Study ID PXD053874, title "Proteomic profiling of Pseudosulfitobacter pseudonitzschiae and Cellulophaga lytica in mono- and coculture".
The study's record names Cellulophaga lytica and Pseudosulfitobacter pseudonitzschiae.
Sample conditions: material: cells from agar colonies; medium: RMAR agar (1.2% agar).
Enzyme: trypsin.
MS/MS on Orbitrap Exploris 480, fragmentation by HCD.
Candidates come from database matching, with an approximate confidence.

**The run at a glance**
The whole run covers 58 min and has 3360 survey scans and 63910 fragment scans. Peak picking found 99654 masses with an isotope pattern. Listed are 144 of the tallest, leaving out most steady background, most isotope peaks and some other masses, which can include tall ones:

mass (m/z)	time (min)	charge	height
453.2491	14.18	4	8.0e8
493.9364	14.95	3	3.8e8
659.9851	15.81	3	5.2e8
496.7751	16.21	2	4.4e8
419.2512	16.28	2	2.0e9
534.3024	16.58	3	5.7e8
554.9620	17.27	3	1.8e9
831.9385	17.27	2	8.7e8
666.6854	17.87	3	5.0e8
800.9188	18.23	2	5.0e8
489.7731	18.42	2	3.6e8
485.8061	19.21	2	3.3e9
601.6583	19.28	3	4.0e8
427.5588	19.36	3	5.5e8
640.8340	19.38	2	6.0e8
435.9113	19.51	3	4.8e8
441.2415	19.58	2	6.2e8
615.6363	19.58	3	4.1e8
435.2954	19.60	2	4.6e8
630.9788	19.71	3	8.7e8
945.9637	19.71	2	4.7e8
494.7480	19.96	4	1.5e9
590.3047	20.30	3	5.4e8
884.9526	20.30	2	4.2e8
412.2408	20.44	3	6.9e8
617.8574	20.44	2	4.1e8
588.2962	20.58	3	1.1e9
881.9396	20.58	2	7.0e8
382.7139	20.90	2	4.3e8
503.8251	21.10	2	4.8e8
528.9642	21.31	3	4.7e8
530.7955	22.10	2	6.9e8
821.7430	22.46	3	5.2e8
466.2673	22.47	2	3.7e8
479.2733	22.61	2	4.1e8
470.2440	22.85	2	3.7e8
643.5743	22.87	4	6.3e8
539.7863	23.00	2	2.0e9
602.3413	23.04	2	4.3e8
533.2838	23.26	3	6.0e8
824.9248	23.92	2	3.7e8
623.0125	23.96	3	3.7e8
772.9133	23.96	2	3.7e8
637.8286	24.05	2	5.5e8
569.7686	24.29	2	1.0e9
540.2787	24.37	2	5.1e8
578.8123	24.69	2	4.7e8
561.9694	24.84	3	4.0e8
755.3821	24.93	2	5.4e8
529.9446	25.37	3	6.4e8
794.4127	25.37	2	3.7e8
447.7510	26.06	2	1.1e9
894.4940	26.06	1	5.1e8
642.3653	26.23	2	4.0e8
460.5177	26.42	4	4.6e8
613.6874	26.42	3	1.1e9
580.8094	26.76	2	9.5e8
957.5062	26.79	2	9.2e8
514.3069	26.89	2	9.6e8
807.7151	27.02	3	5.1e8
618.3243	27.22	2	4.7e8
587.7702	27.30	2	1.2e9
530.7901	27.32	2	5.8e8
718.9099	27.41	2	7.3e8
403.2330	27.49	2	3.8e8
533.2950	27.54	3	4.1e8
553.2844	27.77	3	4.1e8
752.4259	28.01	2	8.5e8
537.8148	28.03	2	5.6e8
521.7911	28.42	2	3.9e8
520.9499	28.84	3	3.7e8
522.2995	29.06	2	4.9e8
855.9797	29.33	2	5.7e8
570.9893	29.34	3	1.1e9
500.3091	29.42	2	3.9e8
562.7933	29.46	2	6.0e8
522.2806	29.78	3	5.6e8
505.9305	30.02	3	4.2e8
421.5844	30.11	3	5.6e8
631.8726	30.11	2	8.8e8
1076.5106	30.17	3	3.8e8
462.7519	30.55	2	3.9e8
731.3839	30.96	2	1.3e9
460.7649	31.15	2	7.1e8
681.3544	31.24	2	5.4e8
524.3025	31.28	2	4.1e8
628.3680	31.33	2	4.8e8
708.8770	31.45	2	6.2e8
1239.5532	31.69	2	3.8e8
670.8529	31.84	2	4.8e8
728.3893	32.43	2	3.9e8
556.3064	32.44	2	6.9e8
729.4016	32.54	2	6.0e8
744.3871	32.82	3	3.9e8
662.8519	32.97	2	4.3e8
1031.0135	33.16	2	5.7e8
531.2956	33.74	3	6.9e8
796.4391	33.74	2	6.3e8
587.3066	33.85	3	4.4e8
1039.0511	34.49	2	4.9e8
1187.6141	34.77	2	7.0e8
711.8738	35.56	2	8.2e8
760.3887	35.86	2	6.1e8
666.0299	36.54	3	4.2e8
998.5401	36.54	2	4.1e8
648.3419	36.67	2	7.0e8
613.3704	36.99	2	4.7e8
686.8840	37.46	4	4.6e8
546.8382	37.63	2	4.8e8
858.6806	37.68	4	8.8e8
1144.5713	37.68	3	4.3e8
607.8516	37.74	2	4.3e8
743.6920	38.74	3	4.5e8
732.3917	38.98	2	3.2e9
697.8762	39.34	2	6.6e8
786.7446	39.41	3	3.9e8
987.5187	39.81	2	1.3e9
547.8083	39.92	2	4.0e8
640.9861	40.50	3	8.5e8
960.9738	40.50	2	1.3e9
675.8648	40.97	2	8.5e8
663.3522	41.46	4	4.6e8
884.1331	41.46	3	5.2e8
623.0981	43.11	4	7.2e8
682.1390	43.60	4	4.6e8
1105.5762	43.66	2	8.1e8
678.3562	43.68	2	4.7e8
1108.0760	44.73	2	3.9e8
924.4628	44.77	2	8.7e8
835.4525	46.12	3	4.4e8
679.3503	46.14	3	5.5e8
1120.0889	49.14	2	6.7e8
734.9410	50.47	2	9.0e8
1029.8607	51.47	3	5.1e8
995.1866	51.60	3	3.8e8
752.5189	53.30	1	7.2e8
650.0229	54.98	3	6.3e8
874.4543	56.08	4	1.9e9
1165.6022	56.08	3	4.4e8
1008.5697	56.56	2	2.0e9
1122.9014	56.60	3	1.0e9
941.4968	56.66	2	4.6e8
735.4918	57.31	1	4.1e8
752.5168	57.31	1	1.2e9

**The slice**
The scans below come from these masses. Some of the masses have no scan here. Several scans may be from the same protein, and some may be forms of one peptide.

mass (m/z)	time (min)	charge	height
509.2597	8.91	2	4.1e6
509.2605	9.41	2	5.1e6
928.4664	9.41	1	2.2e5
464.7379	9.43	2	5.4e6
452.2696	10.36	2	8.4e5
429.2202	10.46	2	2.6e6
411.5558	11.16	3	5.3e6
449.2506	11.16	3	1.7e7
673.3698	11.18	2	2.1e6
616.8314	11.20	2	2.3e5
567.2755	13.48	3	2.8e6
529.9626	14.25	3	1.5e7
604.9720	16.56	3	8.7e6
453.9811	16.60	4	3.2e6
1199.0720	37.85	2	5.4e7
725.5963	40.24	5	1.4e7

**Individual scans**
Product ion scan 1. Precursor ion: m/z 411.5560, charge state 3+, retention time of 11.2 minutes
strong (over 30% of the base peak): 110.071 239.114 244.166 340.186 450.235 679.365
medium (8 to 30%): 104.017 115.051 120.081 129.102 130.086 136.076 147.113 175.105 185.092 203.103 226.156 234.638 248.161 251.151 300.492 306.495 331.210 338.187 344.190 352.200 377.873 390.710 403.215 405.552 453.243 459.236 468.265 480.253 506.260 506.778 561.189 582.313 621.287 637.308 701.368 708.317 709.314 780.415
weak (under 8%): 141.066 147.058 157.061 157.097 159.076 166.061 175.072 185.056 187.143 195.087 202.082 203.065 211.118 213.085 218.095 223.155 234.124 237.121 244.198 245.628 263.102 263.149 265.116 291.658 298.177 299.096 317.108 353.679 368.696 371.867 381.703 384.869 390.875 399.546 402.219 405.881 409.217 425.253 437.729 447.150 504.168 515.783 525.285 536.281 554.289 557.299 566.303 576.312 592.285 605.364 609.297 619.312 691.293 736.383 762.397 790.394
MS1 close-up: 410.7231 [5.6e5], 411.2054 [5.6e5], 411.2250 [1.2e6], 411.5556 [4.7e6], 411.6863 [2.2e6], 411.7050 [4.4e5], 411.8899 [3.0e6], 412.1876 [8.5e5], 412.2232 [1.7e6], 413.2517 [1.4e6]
Ions assigned: 679.365 is y7 | 110.071 is H immonium | 450.235 is y9-H2O++ | 340.186 is y7++ | 239.114 is int(HT) | 331.210 is y3 | 306.495 is y9+++ | 251.151 is int(LH) | 390.710 is y8++ | 129.102 is int(GV-CO) | 780.415 is y8 | 582.313 is y6 | 175.105 is a2 | 234.638 is y4++ | 185.092 is b2-H2O | 344.190 is y10+++ | 459.236 is y9++ | 377.873 is y11+++ | 203.103 is b2 | 352.200 is int(TLH) | 405.552 is precursor-H2O+++ | 506.778 is y10-H2O++ | 115.051 is int(GG) | 453.243 is b4 | 468.265 is y4 | 157.097 is int(GV) | 195.087 is int(GH) | 554.289 is b5 | 525.285 is y5 | 405.881 is precursor-NH3+++ | 211.118 is int(HT-CO) | 566.303 is y11++ | 223.155 is int(LH-CO) | 298.177 is b3-H2O | 291.658 is y6++ | 381.703 is y8-H2O++ | 762.397 is y8-H2O | 515.783 is y10++ | 536.281 is b5-H2O | 263.149 is y5++ | 557.299 is y11-H2O++ | 425.253 is a4
Rank 1: TTLHTPGGHGVR, secure, 99%
From: Biotin carboxylase (Celly_1266, F0RGR5)

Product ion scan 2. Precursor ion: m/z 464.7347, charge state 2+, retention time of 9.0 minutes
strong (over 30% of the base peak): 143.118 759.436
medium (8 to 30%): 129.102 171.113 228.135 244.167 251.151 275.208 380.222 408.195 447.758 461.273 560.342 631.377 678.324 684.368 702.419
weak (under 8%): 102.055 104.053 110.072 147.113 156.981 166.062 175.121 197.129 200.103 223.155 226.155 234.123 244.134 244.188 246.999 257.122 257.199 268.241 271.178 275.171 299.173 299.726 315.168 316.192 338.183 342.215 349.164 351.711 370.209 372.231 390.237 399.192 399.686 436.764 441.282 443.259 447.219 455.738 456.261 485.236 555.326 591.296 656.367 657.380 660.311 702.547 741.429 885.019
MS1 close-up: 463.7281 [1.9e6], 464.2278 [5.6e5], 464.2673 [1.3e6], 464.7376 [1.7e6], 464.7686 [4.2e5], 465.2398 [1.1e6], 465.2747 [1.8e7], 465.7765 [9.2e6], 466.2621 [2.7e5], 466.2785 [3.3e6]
Ions assigned: 678.324 is y5 | 408.195 is y6++ | 251.151 is b2 | 110.072 is H immonium | 591.296 is y4 | 399.192 is y6-H2O++ | 455.738 is precursor-H2O++ | 349.164 is y2 | 223.155 is a2 | 102.055 is E immonium | 660.311 is y5-H2O | 338.183 is b3 | 399.686 is y6-NH3++ | 175.121 is y1
Rank 1: LHSIEC[+71.0371]R, probable, 90%
From: Biotin carboxylase (Celly_1266, F0RGR5)
Likely interfering peptide: GIGAAVADKK, 2+, precursor 465.27. Ions: 147.113 is y1 | 171.113 is b2 | 228.135 is b3 | 275.208 is y2 | 299.173 is b4 | 370.209 is b5 | 390.237 is y3 | 461.273 is y4 | 560.342 is y5 | 631.377 is y6 | 702.419 is y7 | 759.436 is y8

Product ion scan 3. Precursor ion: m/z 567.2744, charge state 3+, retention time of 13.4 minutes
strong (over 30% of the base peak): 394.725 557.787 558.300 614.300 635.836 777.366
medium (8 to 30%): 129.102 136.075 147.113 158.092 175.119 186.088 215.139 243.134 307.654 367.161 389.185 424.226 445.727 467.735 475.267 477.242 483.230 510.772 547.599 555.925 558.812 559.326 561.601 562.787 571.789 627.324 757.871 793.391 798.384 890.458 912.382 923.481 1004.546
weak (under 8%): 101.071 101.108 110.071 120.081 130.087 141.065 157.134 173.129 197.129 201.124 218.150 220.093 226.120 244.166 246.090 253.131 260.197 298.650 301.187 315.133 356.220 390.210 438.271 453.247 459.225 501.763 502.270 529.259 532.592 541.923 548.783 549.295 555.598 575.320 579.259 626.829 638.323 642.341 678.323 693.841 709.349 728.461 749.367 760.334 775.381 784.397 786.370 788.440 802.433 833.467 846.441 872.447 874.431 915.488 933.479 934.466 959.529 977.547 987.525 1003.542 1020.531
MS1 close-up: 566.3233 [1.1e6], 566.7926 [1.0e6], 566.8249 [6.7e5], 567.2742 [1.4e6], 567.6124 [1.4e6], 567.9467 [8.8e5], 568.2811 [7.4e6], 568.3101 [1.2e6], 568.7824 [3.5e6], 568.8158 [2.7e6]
Ions assigned: 635.836 is y11++ | 394.725 is y7++ | 777.366 is b14++ | 129.102 is y1-H2O | 561.601 is precursor-NH3+++ | 158.092 is a2 | 483.230 is int(DPRN) | 757.871 is y13++ | 627.324 is y11-NH3++ | 912.382 is b8 | 793.391 is y14++ | 186.088 is b2 | 147.113 is y1 | 120.081 is F immonium | 130.087 is y1-NH3 | 788.440 is y7 | 626.829 is y11-H2O++ | 529.259 is y14+++ | 315.133 is b3 | 101.108 is K immonium | 301.187 is y3
Rank 1: NAEDPRNDFRPSPGK, probable, 90%
From: Biotin carboxylase (Celly_1266, F0RGR5)

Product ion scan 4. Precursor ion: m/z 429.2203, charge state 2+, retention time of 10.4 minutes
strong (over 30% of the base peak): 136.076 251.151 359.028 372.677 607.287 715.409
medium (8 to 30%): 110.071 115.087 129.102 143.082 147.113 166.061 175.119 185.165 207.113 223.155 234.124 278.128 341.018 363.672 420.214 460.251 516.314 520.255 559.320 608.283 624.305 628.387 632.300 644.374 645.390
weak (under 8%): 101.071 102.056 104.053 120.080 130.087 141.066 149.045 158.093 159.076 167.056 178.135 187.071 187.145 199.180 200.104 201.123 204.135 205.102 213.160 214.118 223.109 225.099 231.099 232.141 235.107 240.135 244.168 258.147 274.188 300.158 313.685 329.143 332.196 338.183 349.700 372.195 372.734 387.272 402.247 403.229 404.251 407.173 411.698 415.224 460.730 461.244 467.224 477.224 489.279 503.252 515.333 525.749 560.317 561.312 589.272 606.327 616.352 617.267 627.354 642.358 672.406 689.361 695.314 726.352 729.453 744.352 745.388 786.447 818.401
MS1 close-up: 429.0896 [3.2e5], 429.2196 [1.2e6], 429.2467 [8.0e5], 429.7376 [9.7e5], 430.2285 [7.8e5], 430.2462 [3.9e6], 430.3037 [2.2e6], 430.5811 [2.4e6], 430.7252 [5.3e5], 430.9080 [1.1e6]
Relative to scan 2, the neutral mass is about 71.03 Da lighter. Recurring here: scan 2's b2, b3 and y1. Shifted by that mass, divided by the ion's charge: that scan's y2 to 278.128, y4 to 520.255, y5 to 607.287, y6++ to 372.677.
Ions assigned: 607.287 is y5 | 372.677 is y6++ | 251.151 is b2 | 363.672 is y6-H2O++ | 110.071 is H immonium | 278.128 is y2 | 420.214 is precursor-H2O++ | 175.119 is y1 | 223.155 is a2 | 520.255 is y4 | 744.352 is y6 | 338.183 is b3 | 589.272 is y5-H2O | 102.056 is E immonium | 407.173 is y3 | 467.224 is int(HSIE) | 158.093 is y1-NH3
Rank 1: LHSIECR, probable, 90%
From: Biotin carboxylase (Celly_1266, F0RGR5)

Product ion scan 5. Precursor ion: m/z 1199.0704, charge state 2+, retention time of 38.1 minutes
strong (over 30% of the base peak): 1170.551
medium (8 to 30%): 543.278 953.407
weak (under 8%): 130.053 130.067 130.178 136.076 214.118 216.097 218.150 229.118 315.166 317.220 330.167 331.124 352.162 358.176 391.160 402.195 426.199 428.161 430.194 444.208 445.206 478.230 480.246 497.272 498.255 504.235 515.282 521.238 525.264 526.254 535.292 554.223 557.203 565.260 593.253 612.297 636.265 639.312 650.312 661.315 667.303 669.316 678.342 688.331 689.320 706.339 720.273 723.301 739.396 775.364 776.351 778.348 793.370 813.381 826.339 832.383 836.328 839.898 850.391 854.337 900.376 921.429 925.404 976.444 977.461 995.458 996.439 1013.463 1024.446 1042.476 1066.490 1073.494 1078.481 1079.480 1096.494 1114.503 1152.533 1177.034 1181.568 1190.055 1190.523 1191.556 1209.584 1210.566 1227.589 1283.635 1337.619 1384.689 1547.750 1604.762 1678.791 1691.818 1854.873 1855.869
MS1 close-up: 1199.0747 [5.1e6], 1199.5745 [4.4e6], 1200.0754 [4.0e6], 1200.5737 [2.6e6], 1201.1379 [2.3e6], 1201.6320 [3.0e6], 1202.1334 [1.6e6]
Ions assigned: 1170.551 is y10 | 543.278 is b5 | 430.194 is int(DTNV) | 1096.494 is b10-H2O | 444.208 is b4 | 636.265 is int(PPYYD) | 1384.689 is y12 | 1283.635 is y11 | 515.282 is a5 | 1073.494 is y9 | 706.339 is b6 | 1152.533 is y10-H2O | 1691.818 is y15 | 1855.869 is y16 isotope | 315.166 is int(TNV) | 1604.762 is y14 | 216.097 is int(TN) | 535.292 is y5 | 813.381 is y7 | 526.254 is b5-NH3 | 331.124 is int(DTN) | 1854.873 is y16 | 650.312 is y6 | 426.199 is b4-H2O | 850.391 is b8 | 1547.750 is y13 | 793.370 is b7 | 1013.463 is b9 | 1209.584 is b11-H2O | 1210.566 is b11-NH3 | 689.320 is b6-NH3 | 996.439 is b9-NH3 | 1114.503 is b10 | 218.150 is y2 | 723.301 is int(PPYYDS) | 229.118 is b2 | 525.264 is b5-H2O | 1190.055 is precursor-H2O++ | 1227.589 is b11 | 521.238 is int(PPYY) | 976.444 is y8 | 358.176 is int(PPY) | 977.461 is y17++ | 775.364 is b7-H2O | 832.383 is b8-H2O | 330.167 is b3 | 136.076 is Y immonium | 214.118 is int(NV) | 688.331 is b6-H2O | 776.351 is b7-NH3 | 995.458 is b9-H2O | 478.230 is int(TNVY) | 317.220 is y3 | 678.342 is a6
Rank 1: LDTNVYSGYTIPPYYDSMVAK, secure, 99%
From: Biotin carboxylase (Celly_1266, F0RGR5)

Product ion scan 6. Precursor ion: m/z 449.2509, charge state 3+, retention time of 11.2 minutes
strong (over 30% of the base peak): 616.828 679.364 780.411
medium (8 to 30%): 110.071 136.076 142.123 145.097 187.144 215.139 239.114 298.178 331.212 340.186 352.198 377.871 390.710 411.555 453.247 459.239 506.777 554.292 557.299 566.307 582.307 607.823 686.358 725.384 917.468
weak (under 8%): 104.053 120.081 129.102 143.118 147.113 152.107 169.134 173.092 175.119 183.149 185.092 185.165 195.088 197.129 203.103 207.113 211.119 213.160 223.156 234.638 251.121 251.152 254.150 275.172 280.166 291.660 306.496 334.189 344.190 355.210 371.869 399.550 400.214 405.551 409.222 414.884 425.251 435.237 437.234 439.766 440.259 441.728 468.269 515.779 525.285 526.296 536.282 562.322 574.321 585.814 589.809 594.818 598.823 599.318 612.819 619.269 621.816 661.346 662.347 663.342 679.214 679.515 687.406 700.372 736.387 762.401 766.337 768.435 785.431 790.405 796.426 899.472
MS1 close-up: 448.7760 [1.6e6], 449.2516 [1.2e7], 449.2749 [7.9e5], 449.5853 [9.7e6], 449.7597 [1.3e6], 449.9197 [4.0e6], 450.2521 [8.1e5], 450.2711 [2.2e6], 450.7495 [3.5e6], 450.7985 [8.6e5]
Against scan 1, the neutral mass is about 113.08 Da heavier. The two peak together, so the shorter may have broken off the longer in the ion source. The peaks in common include scan 1's y7++, y8, y8++, y9++, y10++, y10+++, y11++ and y11+++.
Ions assigned: 679.364 is y7 | 616.828 is y12++ | 780.411 is y8 | 607.823 is y12-H2O++ | 187.144 is a2 | 459.239 is y9++ | 110.071 is H immonium | 239.114 is int(HT) | 340.186 is y7++ | 566.307 is y11++ | 557.299 is y11-H2O++ | 411.555 is y12+++ | 352.198 is int(TLH) | 453.247 is int(TTLH) | 215.139 is b2 | 390.710 is y8++ | 917.468 is y9 | 582.307 is y6 | 331.212 is y3 | 377.871 is y11+++ | 298.178 is b3-H2O | 506.777 is y10-H2O++ | 234.638 is y4++ | 515.779 is y10++ | 662.347 is y7-NH3 | 251.152 is int(LH) | 175.119 is y1 | 344.190 is y10+++ | 195.088 is int(GH) | 203.103 is int(TT) | 197.129 is b2-H2O | 468.269 is y4 | 525.285 is y5 | 899.472 is y9-H2O | 762.401 is y8-H2O | 185.092 is int(TT-H2O) | 211.119 is int(HT-CO) | 334.189 is b6++ | 291.660 is y6++ | 223.156 is int(LH-CO)
Rank 1: ITTLHTPGGHGVR, secure, 99%
From: Biotin carboxylase (Celly_1266, F0RGR5)

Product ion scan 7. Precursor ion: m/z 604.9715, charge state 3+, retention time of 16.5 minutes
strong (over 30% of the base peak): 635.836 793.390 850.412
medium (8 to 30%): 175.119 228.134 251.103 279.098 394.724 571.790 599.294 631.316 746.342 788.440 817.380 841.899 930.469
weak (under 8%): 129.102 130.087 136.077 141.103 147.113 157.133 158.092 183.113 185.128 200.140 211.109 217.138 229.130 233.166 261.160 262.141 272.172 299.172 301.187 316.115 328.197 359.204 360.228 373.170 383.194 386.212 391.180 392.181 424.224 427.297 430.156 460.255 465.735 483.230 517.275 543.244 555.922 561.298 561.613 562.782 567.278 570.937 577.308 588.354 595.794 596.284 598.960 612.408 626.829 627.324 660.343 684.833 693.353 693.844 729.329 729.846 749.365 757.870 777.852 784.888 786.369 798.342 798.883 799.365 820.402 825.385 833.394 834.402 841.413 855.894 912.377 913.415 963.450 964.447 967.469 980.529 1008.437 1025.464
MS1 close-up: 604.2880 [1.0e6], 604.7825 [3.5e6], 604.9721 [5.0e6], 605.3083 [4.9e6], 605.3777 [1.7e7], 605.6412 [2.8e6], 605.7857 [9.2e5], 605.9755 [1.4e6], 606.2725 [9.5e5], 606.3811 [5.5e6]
Against scan 3, this peptide measures about 113.09 Da heavier. Shared peaks include that scan's y1, y3, y7, y7++, y11++, y13++ and y14++. Moved by the same mass: that scan's b2 to 299.172 (b3 here), b8 to 1025.464 (b9 here).
Ions assigned: 635.836 is y11++ | 850.412 is y15++ | 793.390 is y14++ | 394.724 is y7++ | 228.134 is b2 | 841.899 is y15-NH3++ | 788.440 is y7 | 599.294 is precursor-NH3+++ | 627.324 is y11-NH3++ | 129.102 is y1-H2O | 483.230 is int(DPRN) | 757.870 is y13++ | 626.829 is y11-H2O++ | 1025.464 is b9 | 543.244 is b5 | 147.113 is y1 | 299.172 is b3 | 693.353 is y12++ | 567.278 is y15+++ | 211.109 is b2-NH3 | 1008.437 is b9-NH3 | 200.140 is a2 | 841.413 is y15-H2O++ | 430.156 is int(NAED) | 825.385 is b15-NH3++ | 130.087 is y1-NH3 | 301.187 is y3 | 749.365 is y13-NH3++ | 684.833 is y12-NH3++ | 386.212 is y7-NH3++ | 316.115 is int(AED)
Rank 1: INAEDPRNDFRPSPGK, secure, 99%
From: Biotin carboxylase (Celly_1266, F0RGR5)

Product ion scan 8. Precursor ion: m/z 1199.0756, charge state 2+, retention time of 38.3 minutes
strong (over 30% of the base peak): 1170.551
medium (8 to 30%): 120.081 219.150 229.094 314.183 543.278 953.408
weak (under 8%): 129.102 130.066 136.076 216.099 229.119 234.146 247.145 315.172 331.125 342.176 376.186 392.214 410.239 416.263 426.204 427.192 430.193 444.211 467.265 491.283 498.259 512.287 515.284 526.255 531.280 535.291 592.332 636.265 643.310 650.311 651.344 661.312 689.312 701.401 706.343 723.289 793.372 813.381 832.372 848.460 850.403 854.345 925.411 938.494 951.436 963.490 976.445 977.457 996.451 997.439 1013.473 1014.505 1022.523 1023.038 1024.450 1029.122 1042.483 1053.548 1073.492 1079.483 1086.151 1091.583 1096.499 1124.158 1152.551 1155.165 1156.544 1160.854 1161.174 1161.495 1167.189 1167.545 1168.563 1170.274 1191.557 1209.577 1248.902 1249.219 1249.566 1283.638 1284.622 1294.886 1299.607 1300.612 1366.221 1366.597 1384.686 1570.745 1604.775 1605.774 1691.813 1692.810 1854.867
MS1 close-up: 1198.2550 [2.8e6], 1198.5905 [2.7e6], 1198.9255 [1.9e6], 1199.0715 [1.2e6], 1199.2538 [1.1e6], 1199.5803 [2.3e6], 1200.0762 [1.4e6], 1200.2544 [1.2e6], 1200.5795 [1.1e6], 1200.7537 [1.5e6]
Same precursor as scan 5 and at about the same time. The peaks in common include that scan's y8, y9, y10, y11, y12, y14, y15 and y16.
Ions assigned: 1170.551 is y10 | 543.278 is b5 | 1096.499 is b10-H2O | 430.193 is int(DTNV) | 1384.686 is y12 | 515.284 is a5 | 636.265 is int(PPYYD) | 535.291 is y5 | 1073.492 is y9 | 1283.638 is y11 | 1692.810 is y15 isotope | 706.343 is b6 | 216.099 is int(TN) | 444.211 is b4 | 1605.774 is y14 isotope | 813.381 is y7 | 1691.813 is y15 | 1209.577 is b11-H2O | 1854.867 is y16 | 850.403 is b8 | 1152.551 is y10-H2O | 1604.775 is y14 | 331.125 is int(DTN) | 526.255 is b5-NH3 | 793.372 is b7 | 129.102 is y1-H2O | 689.312 is b6-NH3 | 229.119 is b2 | 136.076 is Y immonium | 650.311 is y6 | 426.204 is b4-H2O | 976.445 is y8
Rank 1: LDTNVYSGYTIPPYYDSMVAK, secure, 99%
From: Biotin carboxylase (Celly_1266, F0RGR5)

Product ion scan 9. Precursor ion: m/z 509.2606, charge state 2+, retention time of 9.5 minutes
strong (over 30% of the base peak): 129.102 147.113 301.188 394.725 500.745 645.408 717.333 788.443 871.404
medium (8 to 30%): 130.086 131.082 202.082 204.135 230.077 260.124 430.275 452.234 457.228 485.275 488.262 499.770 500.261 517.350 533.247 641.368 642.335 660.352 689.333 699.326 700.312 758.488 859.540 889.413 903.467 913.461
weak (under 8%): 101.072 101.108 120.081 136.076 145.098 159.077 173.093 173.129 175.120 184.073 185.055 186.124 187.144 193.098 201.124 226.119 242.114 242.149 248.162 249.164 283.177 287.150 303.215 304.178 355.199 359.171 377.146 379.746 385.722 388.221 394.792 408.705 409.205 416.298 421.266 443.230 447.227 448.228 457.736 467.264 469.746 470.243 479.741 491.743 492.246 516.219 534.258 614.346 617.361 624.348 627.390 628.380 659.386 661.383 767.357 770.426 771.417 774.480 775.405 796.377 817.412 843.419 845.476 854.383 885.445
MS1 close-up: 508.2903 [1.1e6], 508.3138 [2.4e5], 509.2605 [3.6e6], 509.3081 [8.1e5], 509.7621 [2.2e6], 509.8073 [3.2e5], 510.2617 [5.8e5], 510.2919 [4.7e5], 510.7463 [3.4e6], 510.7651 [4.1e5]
Compared with scan 3, the neutral mass is about 682.29 Da lighter. Recurring here: that scan's y1, y3, y7 and y7++. Moved by the same mass, divided by the ion's charge: that scan's y14++ to 452.234 (y8++ here).
Ions assigned: 394.725 is y7++ | 500.745 is precursor-NH3++ | 717.333 is b6 | 301.188 is y3 | 129.102 is y1-H2O | 871.404 is b8 | 788.443 is y7 | 147.113 is y1 | 533.247 is b4 | 903.467 is y8 | 130.086 is y1-NH3 | 500.261 is precursor-H2O++ | 230.077 is b2 | 641.368 is y6 | 452.234 is y8++ | 485.275 is y5 | 689.333 is a6 | 488.262 is int(FRPS) | 202.082 is a2 | 700.312 is b6-NH3 | 699.326 is b6-H2O | 204.135 is y2 | 854.383 is b8-NH3 | 120.081 is F immonium | 242.114 is int(SPG) | 283.177 is y3-H2O | 359.171 is b6++ | 186.124 is y2-H2O | 467.264 is y5-H2O | 771.417 is y7-NH3 | 377.146 is b3 | 385.722 is y7-H2O++ | 443.230 is y8-H2O++ | 796.377 is b7-H2O | 304.178 is int(FR) | 516.219 is b4-NH3 | 624.348 is y6-NH3 | 770.426 is y7-H2O | 388.221 is y4 | 101.108 is K immonium
Rank 1: NDFRPSPGK, secure, 99%
From: Biotin carboxylase (Celly_1266, F0RGR5)
Likely interfering peptide: SATIQTIRK, 2+, precursor 509.31. Ions: 159.077 is b2 | 260.124 is b3 | 303.215 is y2 | 416.298 is y3 | 517.350 is y4 | 645.408 is y5 | 758.488 is y6 | 859.540 is y7

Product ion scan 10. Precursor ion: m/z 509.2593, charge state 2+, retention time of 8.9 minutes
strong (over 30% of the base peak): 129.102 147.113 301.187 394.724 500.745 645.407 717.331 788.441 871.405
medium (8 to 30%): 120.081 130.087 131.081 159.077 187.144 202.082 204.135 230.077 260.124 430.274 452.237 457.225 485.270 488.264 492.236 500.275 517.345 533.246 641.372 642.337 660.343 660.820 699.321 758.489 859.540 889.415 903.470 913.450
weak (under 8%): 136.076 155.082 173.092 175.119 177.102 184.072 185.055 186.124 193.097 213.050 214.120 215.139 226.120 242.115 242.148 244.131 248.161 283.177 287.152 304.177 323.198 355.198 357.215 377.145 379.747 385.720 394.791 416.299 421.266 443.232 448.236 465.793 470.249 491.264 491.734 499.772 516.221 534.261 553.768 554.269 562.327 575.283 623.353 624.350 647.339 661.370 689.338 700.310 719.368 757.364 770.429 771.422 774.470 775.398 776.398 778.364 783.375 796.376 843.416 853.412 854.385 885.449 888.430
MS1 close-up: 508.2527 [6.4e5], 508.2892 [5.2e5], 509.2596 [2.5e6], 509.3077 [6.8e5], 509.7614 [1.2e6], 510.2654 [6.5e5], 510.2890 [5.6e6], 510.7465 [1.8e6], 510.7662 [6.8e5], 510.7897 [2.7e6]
Same precursor as scan 9. The peaks in common include that scan's y2, y3, y5, y6, y7, y7++, y8 and y8++.
Ions assigned: 394.724 is y7++ | 717.331 is b6 | 500.745 is precursor-NH3++ | 301.187 is y3 | 129.102 is y1-H2O | 147.113 is y1 | 871.405 is b8 | 788.441 is y7 | 533.246 is b4 | 903.470 is y8 | 130.087 is y1-NH3 | 230.077 is b2 | 485.270 is y5 | 452.237 is y8++ | 641.372 is y6 | 120.081 is F immonium | 204.135 is y2 | 488.264 is int(FRPS) | 202.082 is a2 | 699.321 is b6-H2O | 843.416 is a8 | 242.115 is int(SPG) | 700.310 is b6-NH3 | 854.385 is b8-NH3 | 689.338 is a6 | 283.177 is y3-H2O | 796.376 is b7-H2O | 624.350 is y6-NH3 | 186.124 is y2-H2O | 516.221 is b4-NH3 | 377.145 is b3 | 885.449 is y8-H2O | 213.050 is b2-NH3 | 385.720 is y7-H2O++ | 770.429 is y7-H2O | 443.232 is y8-H2O++ | 304.177 is int(FR) | 155.082 is int(PG)
Rank 1: NDFRPSPGK, secure, 99%
From: Biotin carboxylase (Celly_1266, F0RGR5)
Likely interfering peptide: SATIQTIRK, 2+, precursor 509.31. Ions: 159.077 is b2 | 260.124 is b3 | 416.299 is y3 | 517.345 is y4 | 645.407 is y5 | 758.489 is y6 | 859.540 is y7

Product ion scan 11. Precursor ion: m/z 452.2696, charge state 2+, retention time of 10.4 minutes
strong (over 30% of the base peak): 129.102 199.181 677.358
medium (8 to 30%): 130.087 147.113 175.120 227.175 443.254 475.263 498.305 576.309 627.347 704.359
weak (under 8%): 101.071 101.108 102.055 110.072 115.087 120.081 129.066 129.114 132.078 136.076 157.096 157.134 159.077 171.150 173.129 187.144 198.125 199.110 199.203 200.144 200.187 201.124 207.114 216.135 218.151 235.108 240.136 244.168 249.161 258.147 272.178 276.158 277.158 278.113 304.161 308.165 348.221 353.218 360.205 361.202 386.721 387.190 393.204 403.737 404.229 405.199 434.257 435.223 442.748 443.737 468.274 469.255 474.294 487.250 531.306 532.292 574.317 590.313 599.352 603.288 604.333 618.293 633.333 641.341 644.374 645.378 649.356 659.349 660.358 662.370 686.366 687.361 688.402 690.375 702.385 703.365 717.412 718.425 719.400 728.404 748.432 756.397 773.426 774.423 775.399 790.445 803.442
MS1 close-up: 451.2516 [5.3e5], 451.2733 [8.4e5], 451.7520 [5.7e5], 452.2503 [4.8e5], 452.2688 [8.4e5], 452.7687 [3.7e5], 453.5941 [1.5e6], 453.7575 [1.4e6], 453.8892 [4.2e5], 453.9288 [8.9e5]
Ions assigned: 677.358 is y6 | 199.181 is a2 | 576.309 is y5 | 475.263 is y4 | 175.120 is y1 | 227.175 is b2 | 443.254 is precursor-H2O++ | 790.445 is y7 | 404.229 is y3 | 386.721 is y7-H2O++ | 773.426 is y7-NH3 | 101.071 is Q immonium | 659.349 is y6-H2O | 129.114 is R immonium
Rank 1: LITTAQTR, secure, 99%
From: Biotin carboxylase (Celly_1266, F0RGR5)

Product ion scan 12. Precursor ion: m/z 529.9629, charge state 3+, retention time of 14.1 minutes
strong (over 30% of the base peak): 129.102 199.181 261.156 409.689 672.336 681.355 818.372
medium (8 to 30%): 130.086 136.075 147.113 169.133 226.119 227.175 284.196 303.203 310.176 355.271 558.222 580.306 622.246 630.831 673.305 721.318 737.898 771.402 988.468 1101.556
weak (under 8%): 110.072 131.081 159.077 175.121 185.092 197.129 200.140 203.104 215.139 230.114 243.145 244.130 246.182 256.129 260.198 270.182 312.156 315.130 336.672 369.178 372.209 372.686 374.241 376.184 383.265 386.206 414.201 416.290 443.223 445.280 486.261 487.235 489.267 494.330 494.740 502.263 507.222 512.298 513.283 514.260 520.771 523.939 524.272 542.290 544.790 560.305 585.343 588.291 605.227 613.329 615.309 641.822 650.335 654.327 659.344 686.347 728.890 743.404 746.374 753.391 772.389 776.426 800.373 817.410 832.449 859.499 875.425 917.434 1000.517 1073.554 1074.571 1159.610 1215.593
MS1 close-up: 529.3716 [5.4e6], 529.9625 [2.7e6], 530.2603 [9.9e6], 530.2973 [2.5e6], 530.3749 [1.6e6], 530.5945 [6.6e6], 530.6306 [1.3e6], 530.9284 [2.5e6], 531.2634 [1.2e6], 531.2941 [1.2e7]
Ions assigned: 681.355 is y12++ | 199.181 is a2 | 129.102 is y1-H2O | 261.156 is y2 | 147.113 is y1 | 630.831 is y11++ | 227.175 is b2 | 580.306 is y10++ | 737.898 is y13++ | 130.086 is y1-NH3 | 131.081 is y2++ | 244.130 is y2-NH3 | 728.890 is y13-H2O++ | 374.241 is y3 | 445.280 is y4 | 243.145 is y2-H2O | 544.790 is y9++ | 1159.610 is y10
Rank 1: LITTAQTREEAINK, secure, 99%
From: Biotin carboxylase (Celly_1266, F0RGR5)
Likely interfering peptide: SAAKQEGVPVDMDNK, 3+, precursor 530.26. Ions: 159.077 is b2 | 230.114 is b3 | 376.184 is y3 | 507.222 is y4 | 615.309 is b6 | 622.246 is y5 | 672.336 is b7 | 721.318 is y6 | 771.402 is b8 | 818.372 is y7 | 917.434 is y8

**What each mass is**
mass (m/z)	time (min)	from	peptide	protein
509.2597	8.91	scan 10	NDFRPSPGK	Biotin carboxylase (F0RGR5)
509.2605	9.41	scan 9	NDFRPSPGK	Biotin carboxylase (F0RGR5)
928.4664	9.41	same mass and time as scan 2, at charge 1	LHSIEC[+71.0371]R	Biotin carboxylase (F0RGR5)
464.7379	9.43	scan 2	LHSIEC[+71.0371]R	Biotin carboxylase (F0RGR5)
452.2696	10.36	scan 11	LITTAQTR	Biotin carboxylase (F0RGR5)
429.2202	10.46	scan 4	LHSIECR	Biotin carboxylase (F0RGR5)
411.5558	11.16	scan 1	TTLHTPGGHGVR	Biotin carboxylase (F0RGR5)
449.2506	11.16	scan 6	ITTLHTPGGHGVR	Biotin carboxylase (F0RGR5)
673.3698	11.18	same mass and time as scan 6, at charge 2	ITTLHTPGGHGVR	Biotin carboxylase (F0RGR5)
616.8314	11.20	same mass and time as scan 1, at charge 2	TTLHTPGGHGVR	Biotin carboxylase (F0RGR5)
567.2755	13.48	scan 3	NAEDPRNDFRPSPGK	Biotin carboxylase (F0RGR5)
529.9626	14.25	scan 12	LITTAQTREEAINK	Biotin carboxylase (F0RGR5)
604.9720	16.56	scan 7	INAEDPRNDFRPSPGK	Biotin carboxylase (F0RGR5)
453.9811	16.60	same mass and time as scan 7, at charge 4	INAEDPRNDFRPSPGK	Biotin carboxylase (F0RGR5)
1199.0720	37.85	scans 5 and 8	LDTNVYSGYTIPPYYDSMVAK	Biotin carboxylase (F0RGR5)
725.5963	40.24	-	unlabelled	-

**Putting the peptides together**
- Scans 1, 2, 3, 4, 5, 6, 7, 8, 9, 10, 11 and 12: 9 peptides of Biotin carboxylase (Celly_1266, F0RGR5). These scans cover residues 330-400 of its 451 residues.